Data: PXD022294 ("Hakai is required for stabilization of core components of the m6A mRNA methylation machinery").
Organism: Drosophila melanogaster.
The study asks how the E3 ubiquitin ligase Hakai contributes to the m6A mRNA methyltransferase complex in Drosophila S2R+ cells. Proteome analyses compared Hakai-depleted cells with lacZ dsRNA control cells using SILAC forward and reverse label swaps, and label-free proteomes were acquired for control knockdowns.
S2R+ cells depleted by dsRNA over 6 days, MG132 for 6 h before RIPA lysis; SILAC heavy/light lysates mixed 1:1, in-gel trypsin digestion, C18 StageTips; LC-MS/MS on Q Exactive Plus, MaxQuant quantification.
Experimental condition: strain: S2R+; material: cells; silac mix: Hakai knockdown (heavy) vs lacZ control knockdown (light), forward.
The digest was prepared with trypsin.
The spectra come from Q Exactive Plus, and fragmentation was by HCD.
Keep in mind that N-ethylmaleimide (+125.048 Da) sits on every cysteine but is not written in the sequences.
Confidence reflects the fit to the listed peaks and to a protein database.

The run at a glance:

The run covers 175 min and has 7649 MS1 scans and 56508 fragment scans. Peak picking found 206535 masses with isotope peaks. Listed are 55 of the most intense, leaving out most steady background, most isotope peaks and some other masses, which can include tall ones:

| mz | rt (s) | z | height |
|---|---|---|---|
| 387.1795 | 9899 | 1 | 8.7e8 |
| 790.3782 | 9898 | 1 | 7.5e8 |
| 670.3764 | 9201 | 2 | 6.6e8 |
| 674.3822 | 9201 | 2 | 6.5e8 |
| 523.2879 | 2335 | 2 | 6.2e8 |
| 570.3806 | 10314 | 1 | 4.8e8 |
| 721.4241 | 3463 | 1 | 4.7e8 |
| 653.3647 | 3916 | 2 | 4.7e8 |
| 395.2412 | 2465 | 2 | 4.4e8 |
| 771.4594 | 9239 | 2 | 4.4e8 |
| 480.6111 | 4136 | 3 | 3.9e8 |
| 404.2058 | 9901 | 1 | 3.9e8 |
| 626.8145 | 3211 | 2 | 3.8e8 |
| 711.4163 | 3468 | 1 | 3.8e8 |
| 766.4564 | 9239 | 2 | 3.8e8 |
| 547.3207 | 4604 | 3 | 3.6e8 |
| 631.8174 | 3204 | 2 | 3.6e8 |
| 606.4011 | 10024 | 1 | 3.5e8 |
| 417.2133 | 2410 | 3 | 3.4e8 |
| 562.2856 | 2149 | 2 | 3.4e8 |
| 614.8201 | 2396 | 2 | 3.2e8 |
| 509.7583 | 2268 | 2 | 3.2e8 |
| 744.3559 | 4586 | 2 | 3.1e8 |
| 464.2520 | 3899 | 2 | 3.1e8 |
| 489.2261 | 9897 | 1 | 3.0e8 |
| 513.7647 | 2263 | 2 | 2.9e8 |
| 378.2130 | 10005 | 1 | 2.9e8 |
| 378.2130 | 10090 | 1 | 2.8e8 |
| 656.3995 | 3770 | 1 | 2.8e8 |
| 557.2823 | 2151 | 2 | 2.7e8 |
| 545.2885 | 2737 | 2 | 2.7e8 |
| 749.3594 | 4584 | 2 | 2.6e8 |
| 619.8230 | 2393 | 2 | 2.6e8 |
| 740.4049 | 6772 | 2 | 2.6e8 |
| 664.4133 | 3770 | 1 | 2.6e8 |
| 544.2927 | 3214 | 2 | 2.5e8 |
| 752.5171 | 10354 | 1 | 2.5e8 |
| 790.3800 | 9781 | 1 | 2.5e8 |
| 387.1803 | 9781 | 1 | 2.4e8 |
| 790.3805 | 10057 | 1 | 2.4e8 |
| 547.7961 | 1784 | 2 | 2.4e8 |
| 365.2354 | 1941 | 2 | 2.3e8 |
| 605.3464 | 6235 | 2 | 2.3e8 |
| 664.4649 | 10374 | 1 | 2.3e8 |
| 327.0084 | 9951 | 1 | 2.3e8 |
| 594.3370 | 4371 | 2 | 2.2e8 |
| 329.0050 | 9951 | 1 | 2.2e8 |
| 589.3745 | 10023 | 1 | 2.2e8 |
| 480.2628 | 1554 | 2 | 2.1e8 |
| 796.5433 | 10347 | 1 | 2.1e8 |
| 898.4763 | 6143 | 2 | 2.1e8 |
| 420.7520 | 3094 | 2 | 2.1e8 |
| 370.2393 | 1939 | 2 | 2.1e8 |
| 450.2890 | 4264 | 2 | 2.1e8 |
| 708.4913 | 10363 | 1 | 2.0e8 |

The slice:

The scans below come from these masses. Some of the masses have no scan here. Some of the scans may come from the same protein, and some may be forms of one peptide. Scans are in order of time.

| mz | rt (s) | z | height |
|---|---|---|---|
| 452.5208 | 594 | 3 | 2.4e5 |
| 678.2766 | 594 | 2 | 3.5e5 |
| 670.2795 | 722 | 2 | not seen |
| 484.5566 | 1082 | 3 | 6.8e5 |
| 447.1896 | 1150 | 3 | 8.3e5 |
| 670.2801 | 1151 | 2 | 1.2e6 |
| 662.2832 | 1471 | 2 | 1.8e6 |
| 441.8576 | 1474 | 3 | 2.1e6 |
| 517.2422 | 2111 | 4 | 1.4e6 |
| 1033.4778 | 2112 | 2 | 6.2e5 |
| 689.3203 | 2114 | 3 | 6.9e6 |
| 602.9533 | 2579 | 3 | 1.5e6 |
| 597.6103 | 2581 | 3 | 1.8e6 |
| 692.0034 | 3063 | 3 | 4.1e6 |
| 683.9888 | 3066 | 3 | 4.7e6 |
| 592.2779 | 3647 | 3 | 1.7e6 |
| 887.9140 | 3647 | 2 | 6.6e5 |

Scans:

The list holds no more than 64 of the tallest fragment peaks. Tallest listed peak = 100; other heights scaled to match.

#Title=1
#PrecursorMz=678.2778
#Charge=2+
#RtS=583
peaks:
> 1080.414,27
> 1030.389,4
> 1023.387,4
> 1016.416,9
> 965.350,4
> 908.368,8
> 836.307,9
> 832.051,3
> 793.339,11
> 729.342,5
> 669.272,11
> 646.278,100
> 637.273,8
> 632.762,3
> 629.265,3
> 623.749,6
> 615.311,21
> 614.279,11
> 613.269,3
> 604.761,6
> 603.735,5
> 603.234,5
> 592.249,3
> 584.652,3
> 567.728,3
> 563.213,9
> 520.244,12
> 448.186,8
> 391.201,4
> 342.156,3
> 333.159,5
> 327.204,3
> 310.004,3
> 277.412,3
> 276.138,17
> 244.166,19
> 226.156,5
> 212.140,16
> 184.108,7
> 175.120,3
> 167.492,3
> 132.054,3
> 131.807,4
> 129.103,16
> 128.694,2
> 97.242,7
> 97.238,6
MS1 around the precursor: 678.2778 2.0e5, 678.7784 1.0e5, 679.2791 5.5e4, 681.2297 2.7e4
Sequence: M[Oxidation]KGDDGTDEM[Oxidation]PK
Probability: 0.99
From: procollagen-proline 4-dioxygenase (PH4alphaEFB, Q9VA69)
Peak annotations: 646.28 (precursor-CH4SO^2), 1080.41 (y10), 244.17 (y2), 276.14 (b2), 212.14 (b2-CH4SO), 129.10 (y1-H2O), 520.24 (y4), 669.27 (precursor-H2O^2), 793.34 (y7), 836.31 (b8), 563.21 (b5), 1016.42 (y10-CH4SO), 908.37 (y8), 448.19 (b4), 604.76 (y11^2), 333.16 (b3), 729.34 (y7-CH4SO), 226.16 (y2-H2O), 391.20 (y3), 965.35 (b9), 1023.39 (y9), 327.20 (y3-CH4SO)

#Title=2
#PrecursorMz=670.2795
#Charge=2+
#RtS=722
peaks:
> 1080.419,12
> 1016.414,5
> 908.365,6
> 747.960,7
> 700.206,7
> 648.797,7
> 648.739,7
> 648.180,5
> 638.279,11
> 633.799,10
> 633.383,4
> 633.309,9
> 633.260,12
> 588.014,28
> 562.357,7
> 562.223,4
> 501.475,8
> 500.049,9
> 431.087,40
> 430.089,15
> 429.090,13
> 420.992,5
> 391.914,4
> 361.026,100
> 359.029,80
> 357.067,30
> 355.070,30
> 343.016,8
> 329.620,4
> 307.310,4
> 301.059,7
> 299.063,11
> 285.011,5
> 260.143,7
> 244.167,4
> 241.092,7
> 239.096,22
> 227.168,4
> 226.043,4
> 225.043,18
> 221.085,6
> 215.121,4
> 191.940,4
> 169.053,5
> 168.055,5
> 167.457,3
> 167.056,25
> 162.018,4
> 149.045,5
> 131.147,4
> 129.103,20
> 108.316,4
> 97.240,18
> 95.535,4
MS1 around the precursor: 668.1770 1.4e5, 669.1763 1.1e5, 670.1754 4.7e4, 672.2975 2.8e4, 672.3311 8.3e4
Against scan 1, the neutral mass is about 16.00 Da lighter. Shared peaks include that scan's y2, y8 and y10. Moved by the same mass: scan 1's b2 to 260.14.
Sequence: MKGDDGTDEM[Oxidation]PK
Probability: 0.90
From: procollagen-proline 4-dioxygenase (PH4alphaEFB, Q9VA69)
Peak annotations: 129.10 (y1-H2O), 1080.42 (y10), 638.28 (precursor-CH4SO^2), 260.14 (b2), 908.37 (y8), 1016.41 (y10-CH4SO), 244.17 (y2)

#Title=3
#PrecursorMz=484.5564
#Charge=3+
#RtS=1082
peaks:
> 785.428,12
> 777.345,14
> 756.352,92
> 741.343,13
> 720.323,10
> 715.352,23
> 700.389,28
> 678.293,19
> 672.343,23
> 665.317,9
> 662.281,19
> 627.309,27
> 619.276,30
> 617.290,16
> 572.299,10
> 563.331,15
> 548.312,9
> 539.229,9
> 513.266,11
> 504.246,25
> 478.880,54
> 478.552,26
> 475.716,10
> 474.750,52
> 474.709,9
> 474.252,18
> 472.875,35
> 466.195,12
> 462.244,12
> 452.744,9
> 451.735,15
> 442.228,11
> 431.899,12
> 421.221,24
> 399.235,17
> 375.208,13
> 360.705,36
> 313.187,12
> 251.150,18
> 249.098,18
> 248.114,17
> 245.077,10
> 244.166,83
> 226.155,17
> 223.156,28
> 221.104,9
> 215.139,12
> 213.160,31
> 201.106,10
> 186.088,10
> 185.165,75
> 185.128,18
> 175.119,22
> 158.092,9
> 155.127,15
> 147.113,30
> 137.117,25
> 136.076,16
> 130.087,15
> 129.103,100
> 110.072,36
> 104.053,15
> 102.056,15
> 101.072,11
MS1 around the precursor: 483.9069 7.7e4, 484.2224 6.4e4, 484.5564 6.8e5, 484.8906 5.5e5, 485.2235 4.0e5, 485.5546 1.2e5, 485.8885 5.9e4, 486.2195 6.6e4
Sequence: KMKGDDGTDEMPK
Probability: 0.99
From: procollagen-proline 4-dioxygenase (PH4alphaEFB, Q9VA69)
Peak annotations: 129.10 (y1-H2O), 244.17 (y2), 478.88 (precursor-NH3^3), 619.28 (y5), 147.11 (y1), 478.55 (precursor-H2O^3), 504.25 (y4), 662.28 (y12^2), 226.16 (y2-H2O), 104.05 (immonium M), 102.06 (immonium E), 130.09 (y1-NH3), 777.35 (y7), 375.21 (y3), 466.20 (b9-NH3^2), 720.32 (y6), 474.71 (b9^2), 539.23 (b10^2)

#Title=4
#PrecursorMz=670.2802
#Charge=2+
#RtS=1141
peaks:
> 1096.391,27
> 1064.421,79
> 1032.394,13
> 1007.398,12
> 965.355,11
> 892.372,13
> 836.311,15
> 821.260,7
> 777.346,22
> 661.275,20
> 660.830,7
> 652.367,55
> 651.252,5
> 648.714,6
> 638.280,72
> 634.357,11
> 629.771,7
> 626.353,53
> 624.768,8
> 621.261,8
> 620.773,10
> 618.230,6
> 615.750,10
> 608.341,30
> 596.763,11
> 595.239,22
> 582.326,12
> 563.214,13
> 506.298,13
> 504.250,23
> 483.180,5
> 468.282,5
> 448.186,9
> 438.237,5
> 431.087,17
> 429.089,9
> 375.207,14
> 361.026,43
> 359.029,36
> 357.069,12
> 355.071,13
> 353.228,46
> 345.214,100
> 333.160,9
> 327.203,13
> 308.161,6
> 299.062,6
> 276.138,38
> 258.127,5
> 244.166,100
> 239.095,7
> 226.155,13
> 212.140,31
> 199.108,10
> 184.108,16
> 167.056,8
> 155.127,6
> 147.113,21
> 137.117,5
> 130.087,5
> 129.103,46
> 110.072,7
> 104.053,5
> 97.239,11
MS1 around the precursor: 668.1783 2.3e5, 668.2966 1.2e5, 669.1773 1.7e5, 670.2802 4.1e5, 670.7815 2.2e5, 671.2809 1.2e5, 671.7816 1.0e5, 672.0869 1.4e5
Compared with scan 1, the neutral mass is about 16.00 Da lighter. Recurring here: that scan's b2, b3, b4, b5, b8, b9 and y2. Moved by the same mass: that scan's y3 to 375.21, y4 to 504.25, y7 to 777.35, y8 to 892.37, y9 to 1007.40.
Sequence: M[Oxidation]KGDDGTDEMPK
Probability: 0.99
From: procollagen-proline 4-dioxygenase (PH4alphaEFB, Q9VA69)
Peak annotations: 244.17 (y2), 1064.42 (y10), 638.28 (precursor-CH4SO^2), 129.10 (y1-H2O), 276.14 (b2), 212.14 (b2-CH4SO), 1096.39 (b10), 504.25 (y4), 777.35 (y7), 147.11 (y1), 661.28 (precursor-H2O^2), 836.31 (b8), 375.21 (y3), 1032.39 (b10-CH4SO), 892.37 (y8), 226.16 (y2-H2O), 563.21 (b5), 1007.40 (y9), 965.36 (b9), 596.76 (y11^2), 448.19 (b4), 333.16 (b3), 130.09 (y1-NH3), 104.05 (immonium M), 258.13 (b2-H2O), 483.18 (b9^2)

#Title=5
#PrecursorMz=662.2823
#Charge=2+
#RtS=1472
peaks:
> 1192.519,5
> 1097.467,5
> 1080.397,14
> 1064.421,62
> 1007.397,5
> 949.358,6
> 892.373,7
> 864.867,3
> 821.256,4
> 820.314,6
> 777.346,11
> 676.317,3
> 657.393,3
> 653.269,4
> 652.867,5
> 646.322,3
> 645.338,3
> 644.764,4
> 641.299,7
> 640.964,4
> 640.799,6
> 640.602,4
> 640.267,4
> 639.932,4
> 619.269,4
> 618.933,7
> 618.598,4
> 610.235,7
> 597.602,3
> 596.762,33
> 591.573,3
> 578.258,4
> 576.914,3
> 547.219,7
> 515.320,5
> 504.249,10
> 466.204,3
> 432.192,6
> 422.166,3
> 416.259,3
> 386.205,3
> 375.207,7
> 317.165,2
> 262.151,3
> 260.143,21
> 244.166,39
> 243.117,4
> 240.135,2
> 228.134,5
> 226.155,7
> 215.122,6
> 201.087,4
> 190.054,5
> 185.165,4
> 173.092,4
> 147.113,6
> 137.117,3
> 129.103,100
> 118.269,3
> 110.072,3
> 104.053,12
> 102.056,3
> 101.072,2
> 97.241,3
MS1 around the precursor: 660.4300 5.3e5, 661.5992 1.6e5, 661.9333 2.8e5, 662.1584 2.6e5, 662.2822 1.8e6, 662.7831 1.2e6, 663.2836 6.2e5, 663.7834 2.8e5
Relative to scan 2, this peptide measures about 15.99 Da lighter. Recurring here: scan 2's b2 and y2. Shifted by that mass: scan 2's y8 to 892.37, y10 to 1064.42.
Sequence: MKGDDGTDEMPK
Probability: 0.99
From: procollagen-proline 4-dioxygenase (PH4alphaEFB, Q9VA69)
Peak annotations: 129.10 (y1-H2O), 1064.42 (y10), 244.17 (y2), 596.76 (y11^2), 260.14 (b2), 1080.40 (b10), 104.05 (immonium M), 777.35 (y7), 504.25 (y4), 892.37 (y8), 547.22 (b5), 226.16 (y2-H2O), 375.21 (y3), 147.11 (y1), 949.36 (b9), 820.31 (b8), 432.19 (b4), 1007.40 (y9), 1192.52 (y11), 243.12 (b2-NH3), 102.06 (immonium E), 317.17 (b3)

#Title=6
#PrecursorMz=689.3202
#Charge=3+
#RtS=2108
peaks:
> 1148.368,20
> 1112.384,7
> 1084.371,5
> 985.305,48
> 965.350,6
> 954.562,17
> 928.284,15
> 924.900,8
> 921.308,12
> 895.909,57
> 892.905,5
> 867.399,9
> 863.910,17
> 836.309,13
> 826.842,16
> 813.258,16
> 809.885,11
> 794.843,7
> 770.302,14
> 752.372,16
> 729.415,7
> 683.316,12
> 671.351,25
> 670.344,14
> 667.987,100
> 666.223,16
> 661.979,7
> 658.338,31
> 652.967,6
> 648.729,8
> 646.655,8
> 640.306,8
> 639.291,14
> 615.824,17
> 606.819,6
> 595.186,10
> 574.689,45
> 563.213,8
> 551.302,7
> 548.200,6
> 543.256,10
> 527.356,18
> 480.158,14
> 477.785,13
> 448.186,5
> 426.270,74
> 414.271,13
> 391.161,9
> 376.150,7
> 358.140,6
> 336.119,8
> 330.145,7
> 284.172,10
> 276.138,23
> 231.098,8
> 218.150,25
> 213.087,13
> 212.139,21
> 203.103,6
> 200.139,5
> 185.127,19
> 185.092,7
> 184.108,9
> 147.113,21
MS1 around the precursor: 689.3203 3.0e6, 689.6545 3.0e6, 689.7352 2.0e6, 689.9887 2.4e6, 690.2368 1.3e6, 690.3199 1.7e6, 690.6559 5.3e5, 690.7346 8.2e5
Compared with scan 1, this peptide measures about 710.40 Da heavier. Recurring here: that scan's b2, b4, b5, b8 and b9. Moved by the same mass: scan 1's y2 to 954.56 (y9 here).
Sequence: M[Oxidation]KGDDGTDEM[Oxidation]PKSDLPVAK
Probability: 0.99
From: procollagen-proline 4-dioxygenase (PH4alphaEFB, Q9VA69)
Peak annotations: 667.99 (precursor-CH4SO^3), 895.91 (y17^2), 218.15 (y2), 276.14 (b2), 147.11 (y1), 212.14 (b2-CH4SO), 527.36 (y5), 863.91 (y17-CH4SO^2), 615.82 (y11^2), 954.56 (y9), 752.37 (y14^2), 826.84 (b15^2), 770.30 (b14^2), 836.31 (b8), 477.79 (y9^2), 414.27 (y4), 683.32 (precursor-H2O^3), 809.89 (y15^2), 867.40 (y16^2), 924.90 (b17^2), 563.21 (b5), 640.31 (y18^3), 729.42 (y7), 551.30 (y10^2), 1112.38 (b10), 606.82 (y11-H2O^2), 965.35 (b9), 448.19 (b4), 200.14 (y2-H2O)

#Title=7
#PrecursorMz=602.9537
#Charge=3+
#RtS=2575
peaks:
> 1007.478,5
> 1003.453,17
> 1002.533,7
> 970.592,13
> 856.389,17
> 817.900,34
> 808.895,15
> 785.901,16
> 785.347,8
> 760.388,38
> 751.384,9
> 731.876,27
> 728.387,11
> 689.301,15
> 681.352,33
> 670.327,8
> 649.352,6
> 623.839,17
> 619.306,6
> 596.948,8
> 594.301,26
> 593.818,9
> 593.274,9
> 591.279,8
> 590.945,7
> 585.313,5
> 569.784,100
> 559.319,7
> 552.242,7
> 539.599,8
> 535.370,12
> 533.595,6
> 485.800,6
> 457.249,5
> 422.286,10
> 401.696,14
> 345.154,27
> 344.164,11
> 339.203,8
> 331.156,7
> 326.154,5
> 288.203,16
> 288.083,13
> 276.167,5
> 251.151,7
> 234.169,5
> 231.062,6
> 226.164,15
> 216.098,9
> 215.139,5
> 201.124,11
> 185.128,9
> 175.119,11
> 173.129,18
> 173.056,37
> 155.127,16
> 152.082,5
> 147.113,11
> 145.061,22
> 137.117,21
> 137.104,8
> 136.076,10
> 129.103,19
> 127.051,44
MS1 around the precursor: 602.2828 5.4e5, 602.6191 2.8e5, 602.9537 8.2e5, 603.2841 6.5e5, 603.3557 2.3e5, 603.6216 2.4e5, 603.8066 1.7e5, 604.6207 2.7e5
Sequence: GDDGTDEM[Oxidation]PK[Label:13C(6)15N(2)]SDLPVAK[Label:13C(6)15N(2)]
Probability: 0.99
From: procollagen-proline 4-dioxygenase (PH4alphaEFB, Q9VA69)
Peak annotations: 760.39 (y14^2), 173.06 (b2), 817.90 (y15^2), 681.35 (y12^2), 731.88 (y13^2), 145.06 (a2), 137.12 (y1-H2O), 623.84 (y11^2), 785.90 (y15-CH4SO^2), 155.13 (y1), 808.90 (y15-H2O^2), 226.16 (y2), 288.08 (b3), 970.59 (y9), 535.37 (y5), 728.39 (y14-CH4SO^2), 422.29 (y4), 751.38 (y14-H2O^2), 596.95 (precursor-H2O^3), 559.32 (y10^2), 649.35 (y12-CH4SO^2), 485.80 (y9^2)

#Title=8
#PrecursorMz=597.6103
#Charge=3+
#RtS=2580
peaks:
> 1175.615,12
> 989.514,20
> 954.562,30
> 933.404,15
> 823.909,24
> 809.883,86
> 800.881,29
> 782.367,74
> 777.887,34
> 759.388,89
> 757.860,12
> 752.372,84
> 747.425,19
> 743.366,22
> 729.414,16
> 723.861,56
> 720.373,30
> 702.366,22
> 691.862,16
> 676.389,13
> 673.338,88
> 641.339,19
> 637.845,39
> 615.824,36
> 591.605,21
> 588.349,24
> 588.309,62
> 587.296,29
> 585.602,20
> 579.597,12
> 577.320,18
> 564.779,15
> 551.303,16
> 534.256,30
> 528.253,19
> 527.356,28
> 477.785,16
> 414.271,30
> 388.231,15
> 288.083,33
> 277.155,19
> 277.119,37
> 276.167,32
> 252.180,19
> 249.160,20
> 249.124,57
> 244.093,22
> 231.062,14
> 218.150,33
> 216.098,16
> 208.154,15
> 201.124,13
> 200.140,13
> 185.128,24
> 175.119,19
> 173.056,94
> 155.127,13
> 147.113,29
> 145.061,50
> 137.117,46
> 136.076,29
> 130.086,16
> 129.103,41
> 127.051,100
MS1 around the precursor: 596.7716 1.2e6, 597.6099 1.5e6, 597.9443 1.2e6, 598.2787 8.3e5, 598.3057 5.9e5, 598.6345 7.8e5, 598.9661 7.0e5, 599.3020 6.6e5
Against scan 7, the neutral mass is about 16.03 Da lighter. Shared peaks include scan 7's b2 and b3. Shifted by that mass, divided by the ion's charge: scan 7's y9 to 954.56, y9^2 to 477.79, y10^2 to 551.30, y11^2 to 615.82, y12^2 to 673.34.
Sequence: GDDGTDEM[Oxidation]PKSDLPVAK
Probability: 0.99
From: procollagen-proline 4-dioxygenase (PH4alphaEFB, Q9VA69)
Peak annotations: 173.06 (b2), 673.34 (y12^2), 809.88 (y15^2), 752.37 (y14^2), 723.86 (y13^2), 145.06 (a2), 129.10 (y1-H2O), 615.82 (y11^2), 777.89 (y15-CH4SO^2), 288.08 (b3), 218.15 (y2), 954.56 (y9), 414.27 (y4), 720.37 (y14-CH4SO^2), 800.88 (y15-H2O^2), 147.11 (y1), 527.36 (y5), 743.37 (y14-H2O^2), 591.61 (precursor-H2O^3), 641.34 (y12-CH4SO^2), 729.41 (y7), 551.30 (y10^2), 477.79 (y9^2), 130.09 (y1-NH3), 691.86 (y13-CH4SO^2), 231.06 (DD internal), 200.14 (y2-H2O), 201.12 (y2-NH3)

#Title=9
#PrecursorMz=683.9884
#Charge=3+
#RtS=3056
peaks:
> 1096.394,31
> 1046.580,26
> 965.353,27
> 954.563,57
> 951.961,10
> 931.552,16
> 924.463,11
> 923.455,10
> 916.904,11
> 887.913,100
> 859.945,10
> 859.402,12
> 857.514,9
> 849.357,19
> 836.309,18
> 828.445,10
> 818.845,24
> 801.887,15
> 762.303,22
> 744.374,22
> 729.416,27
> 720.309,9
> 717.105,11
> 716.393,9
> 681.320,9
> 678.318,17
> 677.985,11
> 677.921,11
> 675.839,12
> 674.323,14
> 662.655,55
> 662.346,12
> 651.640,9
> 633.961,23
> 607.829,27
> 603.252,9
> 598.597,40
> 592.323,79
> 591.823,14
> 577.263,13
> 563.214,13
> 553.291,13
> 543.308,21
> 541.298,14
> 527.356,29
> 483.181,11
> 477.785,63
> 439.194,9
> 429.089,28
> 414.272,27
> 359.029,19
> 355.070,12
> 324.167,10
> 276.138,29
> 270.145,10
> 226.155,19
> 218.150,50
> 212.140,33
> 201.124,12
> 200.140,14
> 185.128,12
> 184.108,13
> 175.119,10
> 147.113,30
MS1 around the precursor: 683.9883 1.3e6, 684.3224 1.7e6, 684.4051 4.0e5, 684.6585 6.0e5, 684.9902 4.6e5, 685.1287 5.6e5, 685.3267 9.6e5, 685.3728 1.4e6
Against scan 6, the neutral mass is about 16.00 Da lighter. Recurring here: scan 6's b9, y1, y2, y4, y5, y7, y9 and y9^2. Shifted by that mass, divided by the ion's charge: scan 6's b10 to 1096.39, b14^2 to 762.30, b15^2 to 818.85, b17^2 to 916.90, y10^2 to 543.31.
Sequence: M[Oxidation]KGDDGTDEMPKSDLPVAK
Probability: 0.99
From: procollagen-proline 4-dioxygenase (PH4alphaEFB, Q9VA69)
Peak annotations: 887.91 (y17^2), 477.79 (y9^2), 954.56 (y9), 662.66 (precursor-CH4SO^3), 218.15 (y2), 212.14 (b2-CH4SO), 1096.39 (b10), 147.11 (y1), 527.36 (y5), 276.14 (b2), 414.27 (y4), 607.83 (y11^2), 965.35 (b9), 729.42 (y7), 818.85 (b15^2), 744.37 (y14^2), 762.30 (b14^2), 543.31 (y10^2), 226.16 (PK internal), 836.31 (b8), 678.32 (precursor-NH3^3), 801.89 (y15^2), 200.14 (y2-H2O), 541.30 (PKSDL internal), 563.21 (b5), 859.40 (y16^2), 201.12 (y2-NH3), 677.99 (precursor-H2O^3), 916.90 (b17^2), 483.18 (b9^2), 951.96 (y18^2), 857.51 (y8)

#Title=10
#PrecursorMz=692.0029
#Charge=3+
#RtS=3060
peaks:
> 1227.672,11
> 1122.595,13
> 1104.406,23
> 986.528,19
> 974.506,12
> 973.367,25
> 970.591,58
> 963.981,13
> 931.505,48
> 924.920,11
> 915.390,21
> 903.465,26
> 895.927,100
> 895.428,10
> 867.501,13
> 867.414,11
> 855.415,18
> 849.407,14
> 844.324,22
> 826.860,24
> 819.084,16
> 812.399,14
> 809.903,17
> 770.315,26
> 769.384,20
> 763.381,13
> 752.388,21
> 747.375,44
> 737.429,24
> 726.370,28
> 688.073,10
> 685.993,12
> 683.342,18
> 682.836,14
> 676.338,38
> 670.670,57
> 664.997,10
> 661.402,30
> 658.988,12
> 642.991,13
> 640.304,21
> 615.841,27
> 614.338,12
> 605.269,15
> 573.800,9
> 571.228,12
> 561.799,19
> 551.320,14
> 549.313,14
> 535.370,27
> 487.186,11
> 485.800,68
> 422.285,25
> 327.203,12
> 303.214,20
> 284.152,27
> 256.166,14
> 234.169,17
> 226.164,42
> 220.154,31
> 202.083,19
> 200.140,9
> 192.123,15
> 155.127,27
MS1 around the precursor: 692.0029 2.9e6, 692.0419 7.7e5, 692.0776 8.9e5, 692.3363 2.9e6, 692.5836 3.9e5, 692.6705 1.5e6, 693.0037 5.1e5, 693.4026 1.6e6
Relative to scan 6, the neutral mass is about 8.05 Da heavier. Shared peaks include that scan's b14^2, b15^2, b17^2, y14^2, y15^2, y16^2 and y17^2. Moved by the same mass, divided by the ion's charge: that scan's y18^3 to 642.99.
Sequence: M[Oxidation]K[Label:13C(6)15N(2)]GDDGTDEMPK[Label:13C(6)15N(2)]SDLPVAK[Label:13C(6)15N(2)]
Probability: 0.99
From: procollagen-proline 4-dioxygenase (PH4alphaEFB, Q9VA69)
Peak annotations: 895.93 (y17^2), 485.80 (y9^2), 970.59 (y9), 670.67 (precursor-CH4SO^3), 226.16 (y2), 220.15 (b2-CH4SO), 535.37 (y5), 615.84 (y11^2), 155.13 (y1), 284.15 (b2), 770.32 (b14^2), 973.37 (b9), 422.29 (y4), 737.43 (y7), 826.86 (b15^2), 1104.41 (b10), 844.32 (b8), 752.39 (y14^2), 234.17 (PK[Label:13C(6)15N(2)] internal), 809.90 (y15^2), 549.31 (PK[Label:13C(6)15N(2)]SDL internal), 551.32 (y10^2), 642.99 (y18^3), 963.98 (y18^2), 571.23 (b5), 685.99 (precursor-H2O^3), 867.41 (y16^2), 487.19 (b9^2), 924.92 (b17^2)

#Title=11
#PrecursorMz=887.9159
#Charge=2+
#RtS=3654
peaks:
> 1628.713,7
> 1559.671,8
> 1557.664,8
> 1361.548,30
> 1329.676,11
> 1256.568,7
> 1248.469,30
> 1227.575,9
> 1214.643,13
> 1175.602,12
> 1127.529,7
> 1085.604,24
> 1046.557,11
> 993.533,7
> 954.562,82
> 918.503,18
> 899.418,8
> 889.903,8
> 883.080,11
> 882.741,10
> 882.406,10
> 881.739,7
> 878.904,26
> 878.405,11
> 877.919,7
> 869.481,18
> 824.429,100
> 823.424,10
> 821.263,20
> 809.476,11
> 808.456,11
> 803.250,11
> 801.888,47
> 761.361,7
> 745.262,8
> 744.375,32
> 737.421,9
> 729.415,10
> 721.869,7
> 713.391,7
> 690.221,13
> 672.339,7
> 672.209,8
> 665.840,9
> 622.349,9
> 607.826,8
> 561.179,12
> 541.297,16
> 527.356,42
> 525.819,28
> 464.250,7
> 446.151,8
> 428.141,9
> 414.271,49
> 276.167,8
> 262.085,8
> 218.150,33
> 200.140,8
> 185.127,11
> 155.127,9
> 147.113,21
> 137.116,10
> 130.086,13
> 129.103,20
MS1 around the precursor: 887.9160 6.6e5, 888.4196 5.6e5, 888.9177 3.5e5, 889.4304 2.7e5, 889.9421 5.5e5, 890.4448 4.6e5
Relative to scan 8, the neutral mass is about 15.99 Da lighter. Shared peaks include scan 8's y1, y2, y4, y5, y7 and y9. Shifted by that mass, divided by the ion's charge: scan 8's y11^2 to 607.83, y14^2 to 744.38, y15^2 to 801.89.
Sequence: GDDGTDEMPKSDLPVAK
Probability: 0.99
From: procollagen-proline 4-dioxygenase (PH4alphaEFB, Q9VA69)
Peak annotations: 954.56 (y9), 414.27 (y4), 801.89 (y15^2), 527.36 (y5), 218.15 (y2), 744.38 (y14^2), 1361.55 (b13), 1248.47 (b12), 878.90 (precursor-H2O^2), 1085.60 (y10), 147.11 (y1), 821.26 (b8), 129.10 (y1-H2O), 541.30 (PKSDL internal), 1214.64 (y11), 130.09 (y1-NH3), 690.22 (b7), 561.18 (b6), 803.25 (b8-H2O), 1329.68 (y12), 729.42 (y7), 428.14 (b5-H2O), 672.21 (b7-H2O), 1557.66 (b15), 200.14 (y2-H2O), 446.15 (b5), 607.83 (y11^2), 1628.71 (b16)

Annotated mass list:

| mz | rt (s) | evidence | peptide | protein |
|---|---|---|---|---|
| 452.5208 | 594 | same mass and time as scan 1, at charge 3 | M[Oxidation]KGDDGTDEM[Oxidation]PK | PH4alphaEFB |
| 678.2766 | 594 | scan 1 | M[Oxidation]KGDDGTDEM[Oxidation]PK | PH4alphaEFB |
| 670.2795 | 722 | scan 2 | MKGDDGTDEM[Oxidation]PK | PH4alphaEFB |
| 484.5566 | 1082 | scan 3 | KMKGDDGTDEMPK | PH4alphaEFB |
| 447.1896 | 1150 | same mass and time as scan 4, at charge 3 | M[Oxidation]KGDDGTDEMPK | PH4alphaEFB |
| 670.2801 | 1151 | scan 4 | M[Oxidation]KGDDGTDEMPK | PH4alphaEFB |
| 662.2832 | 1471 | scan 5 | MKGDDGTDEMPK | PH4alphaEFB |
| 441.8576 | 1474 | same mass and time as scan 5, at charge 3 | MKGDDGTDEMPK | PH4alphaEFB |
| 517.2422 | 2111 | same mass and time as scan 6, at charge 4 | M[Oxidation]KGDDGTDEM[Oxidation]PKSDLPVAK | PH4alphaEFB |
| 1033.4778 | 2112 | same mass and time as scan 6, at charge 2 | M[Oxidation]KGDDGTDEM[Oxidation]PKSDLPVAK | PH4alphaEFB |
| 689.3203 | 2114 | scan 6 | M[Oxidation]KGDDGTDEM[Oxidation]PKSDLPVAK | PH4alphaEFB |
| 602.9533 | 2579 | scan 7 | GDDGTDEM[Oxidation]PK[Label:13C(6)15N(2)]SDLPVAK[Label:13C(6)15N(2)] | PH4alphaEFB |
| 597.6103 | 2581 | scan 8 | GDDGTDEM[Oxidation]PKSDLPVAK | PH4alphaEFB |
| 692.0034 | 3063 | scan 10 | M[Oxidation]K[Label:13C(6)15N(2)]GDDGTDEMPK[Label:13C(6)15N(2)]SDLPVAK[Label:13C(6)15N(2)] | PH4alphaEFB |
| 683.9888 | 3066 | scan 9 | M[Oxidation]KGDDGTDEMPKSDLPVAK | PH4alphaEFB |
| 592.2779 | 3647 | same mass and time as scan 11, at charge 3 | GDDGTDEMPKSDLPVAK | PH4alphaEFB |
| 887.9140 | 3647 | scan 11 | GDDGTDEMPKSDLPVAK | PH4alphaEFB |

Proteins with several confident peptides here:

- Scans 1, 2, 3, 4, 5, 6, 7, 8, 9, 10 and 11: 4 peptides of procollagen-proline 4-dioxygenase (PH4alphaEFB, Q9VA69). These scans cover residues 269-288 of its 550 residues.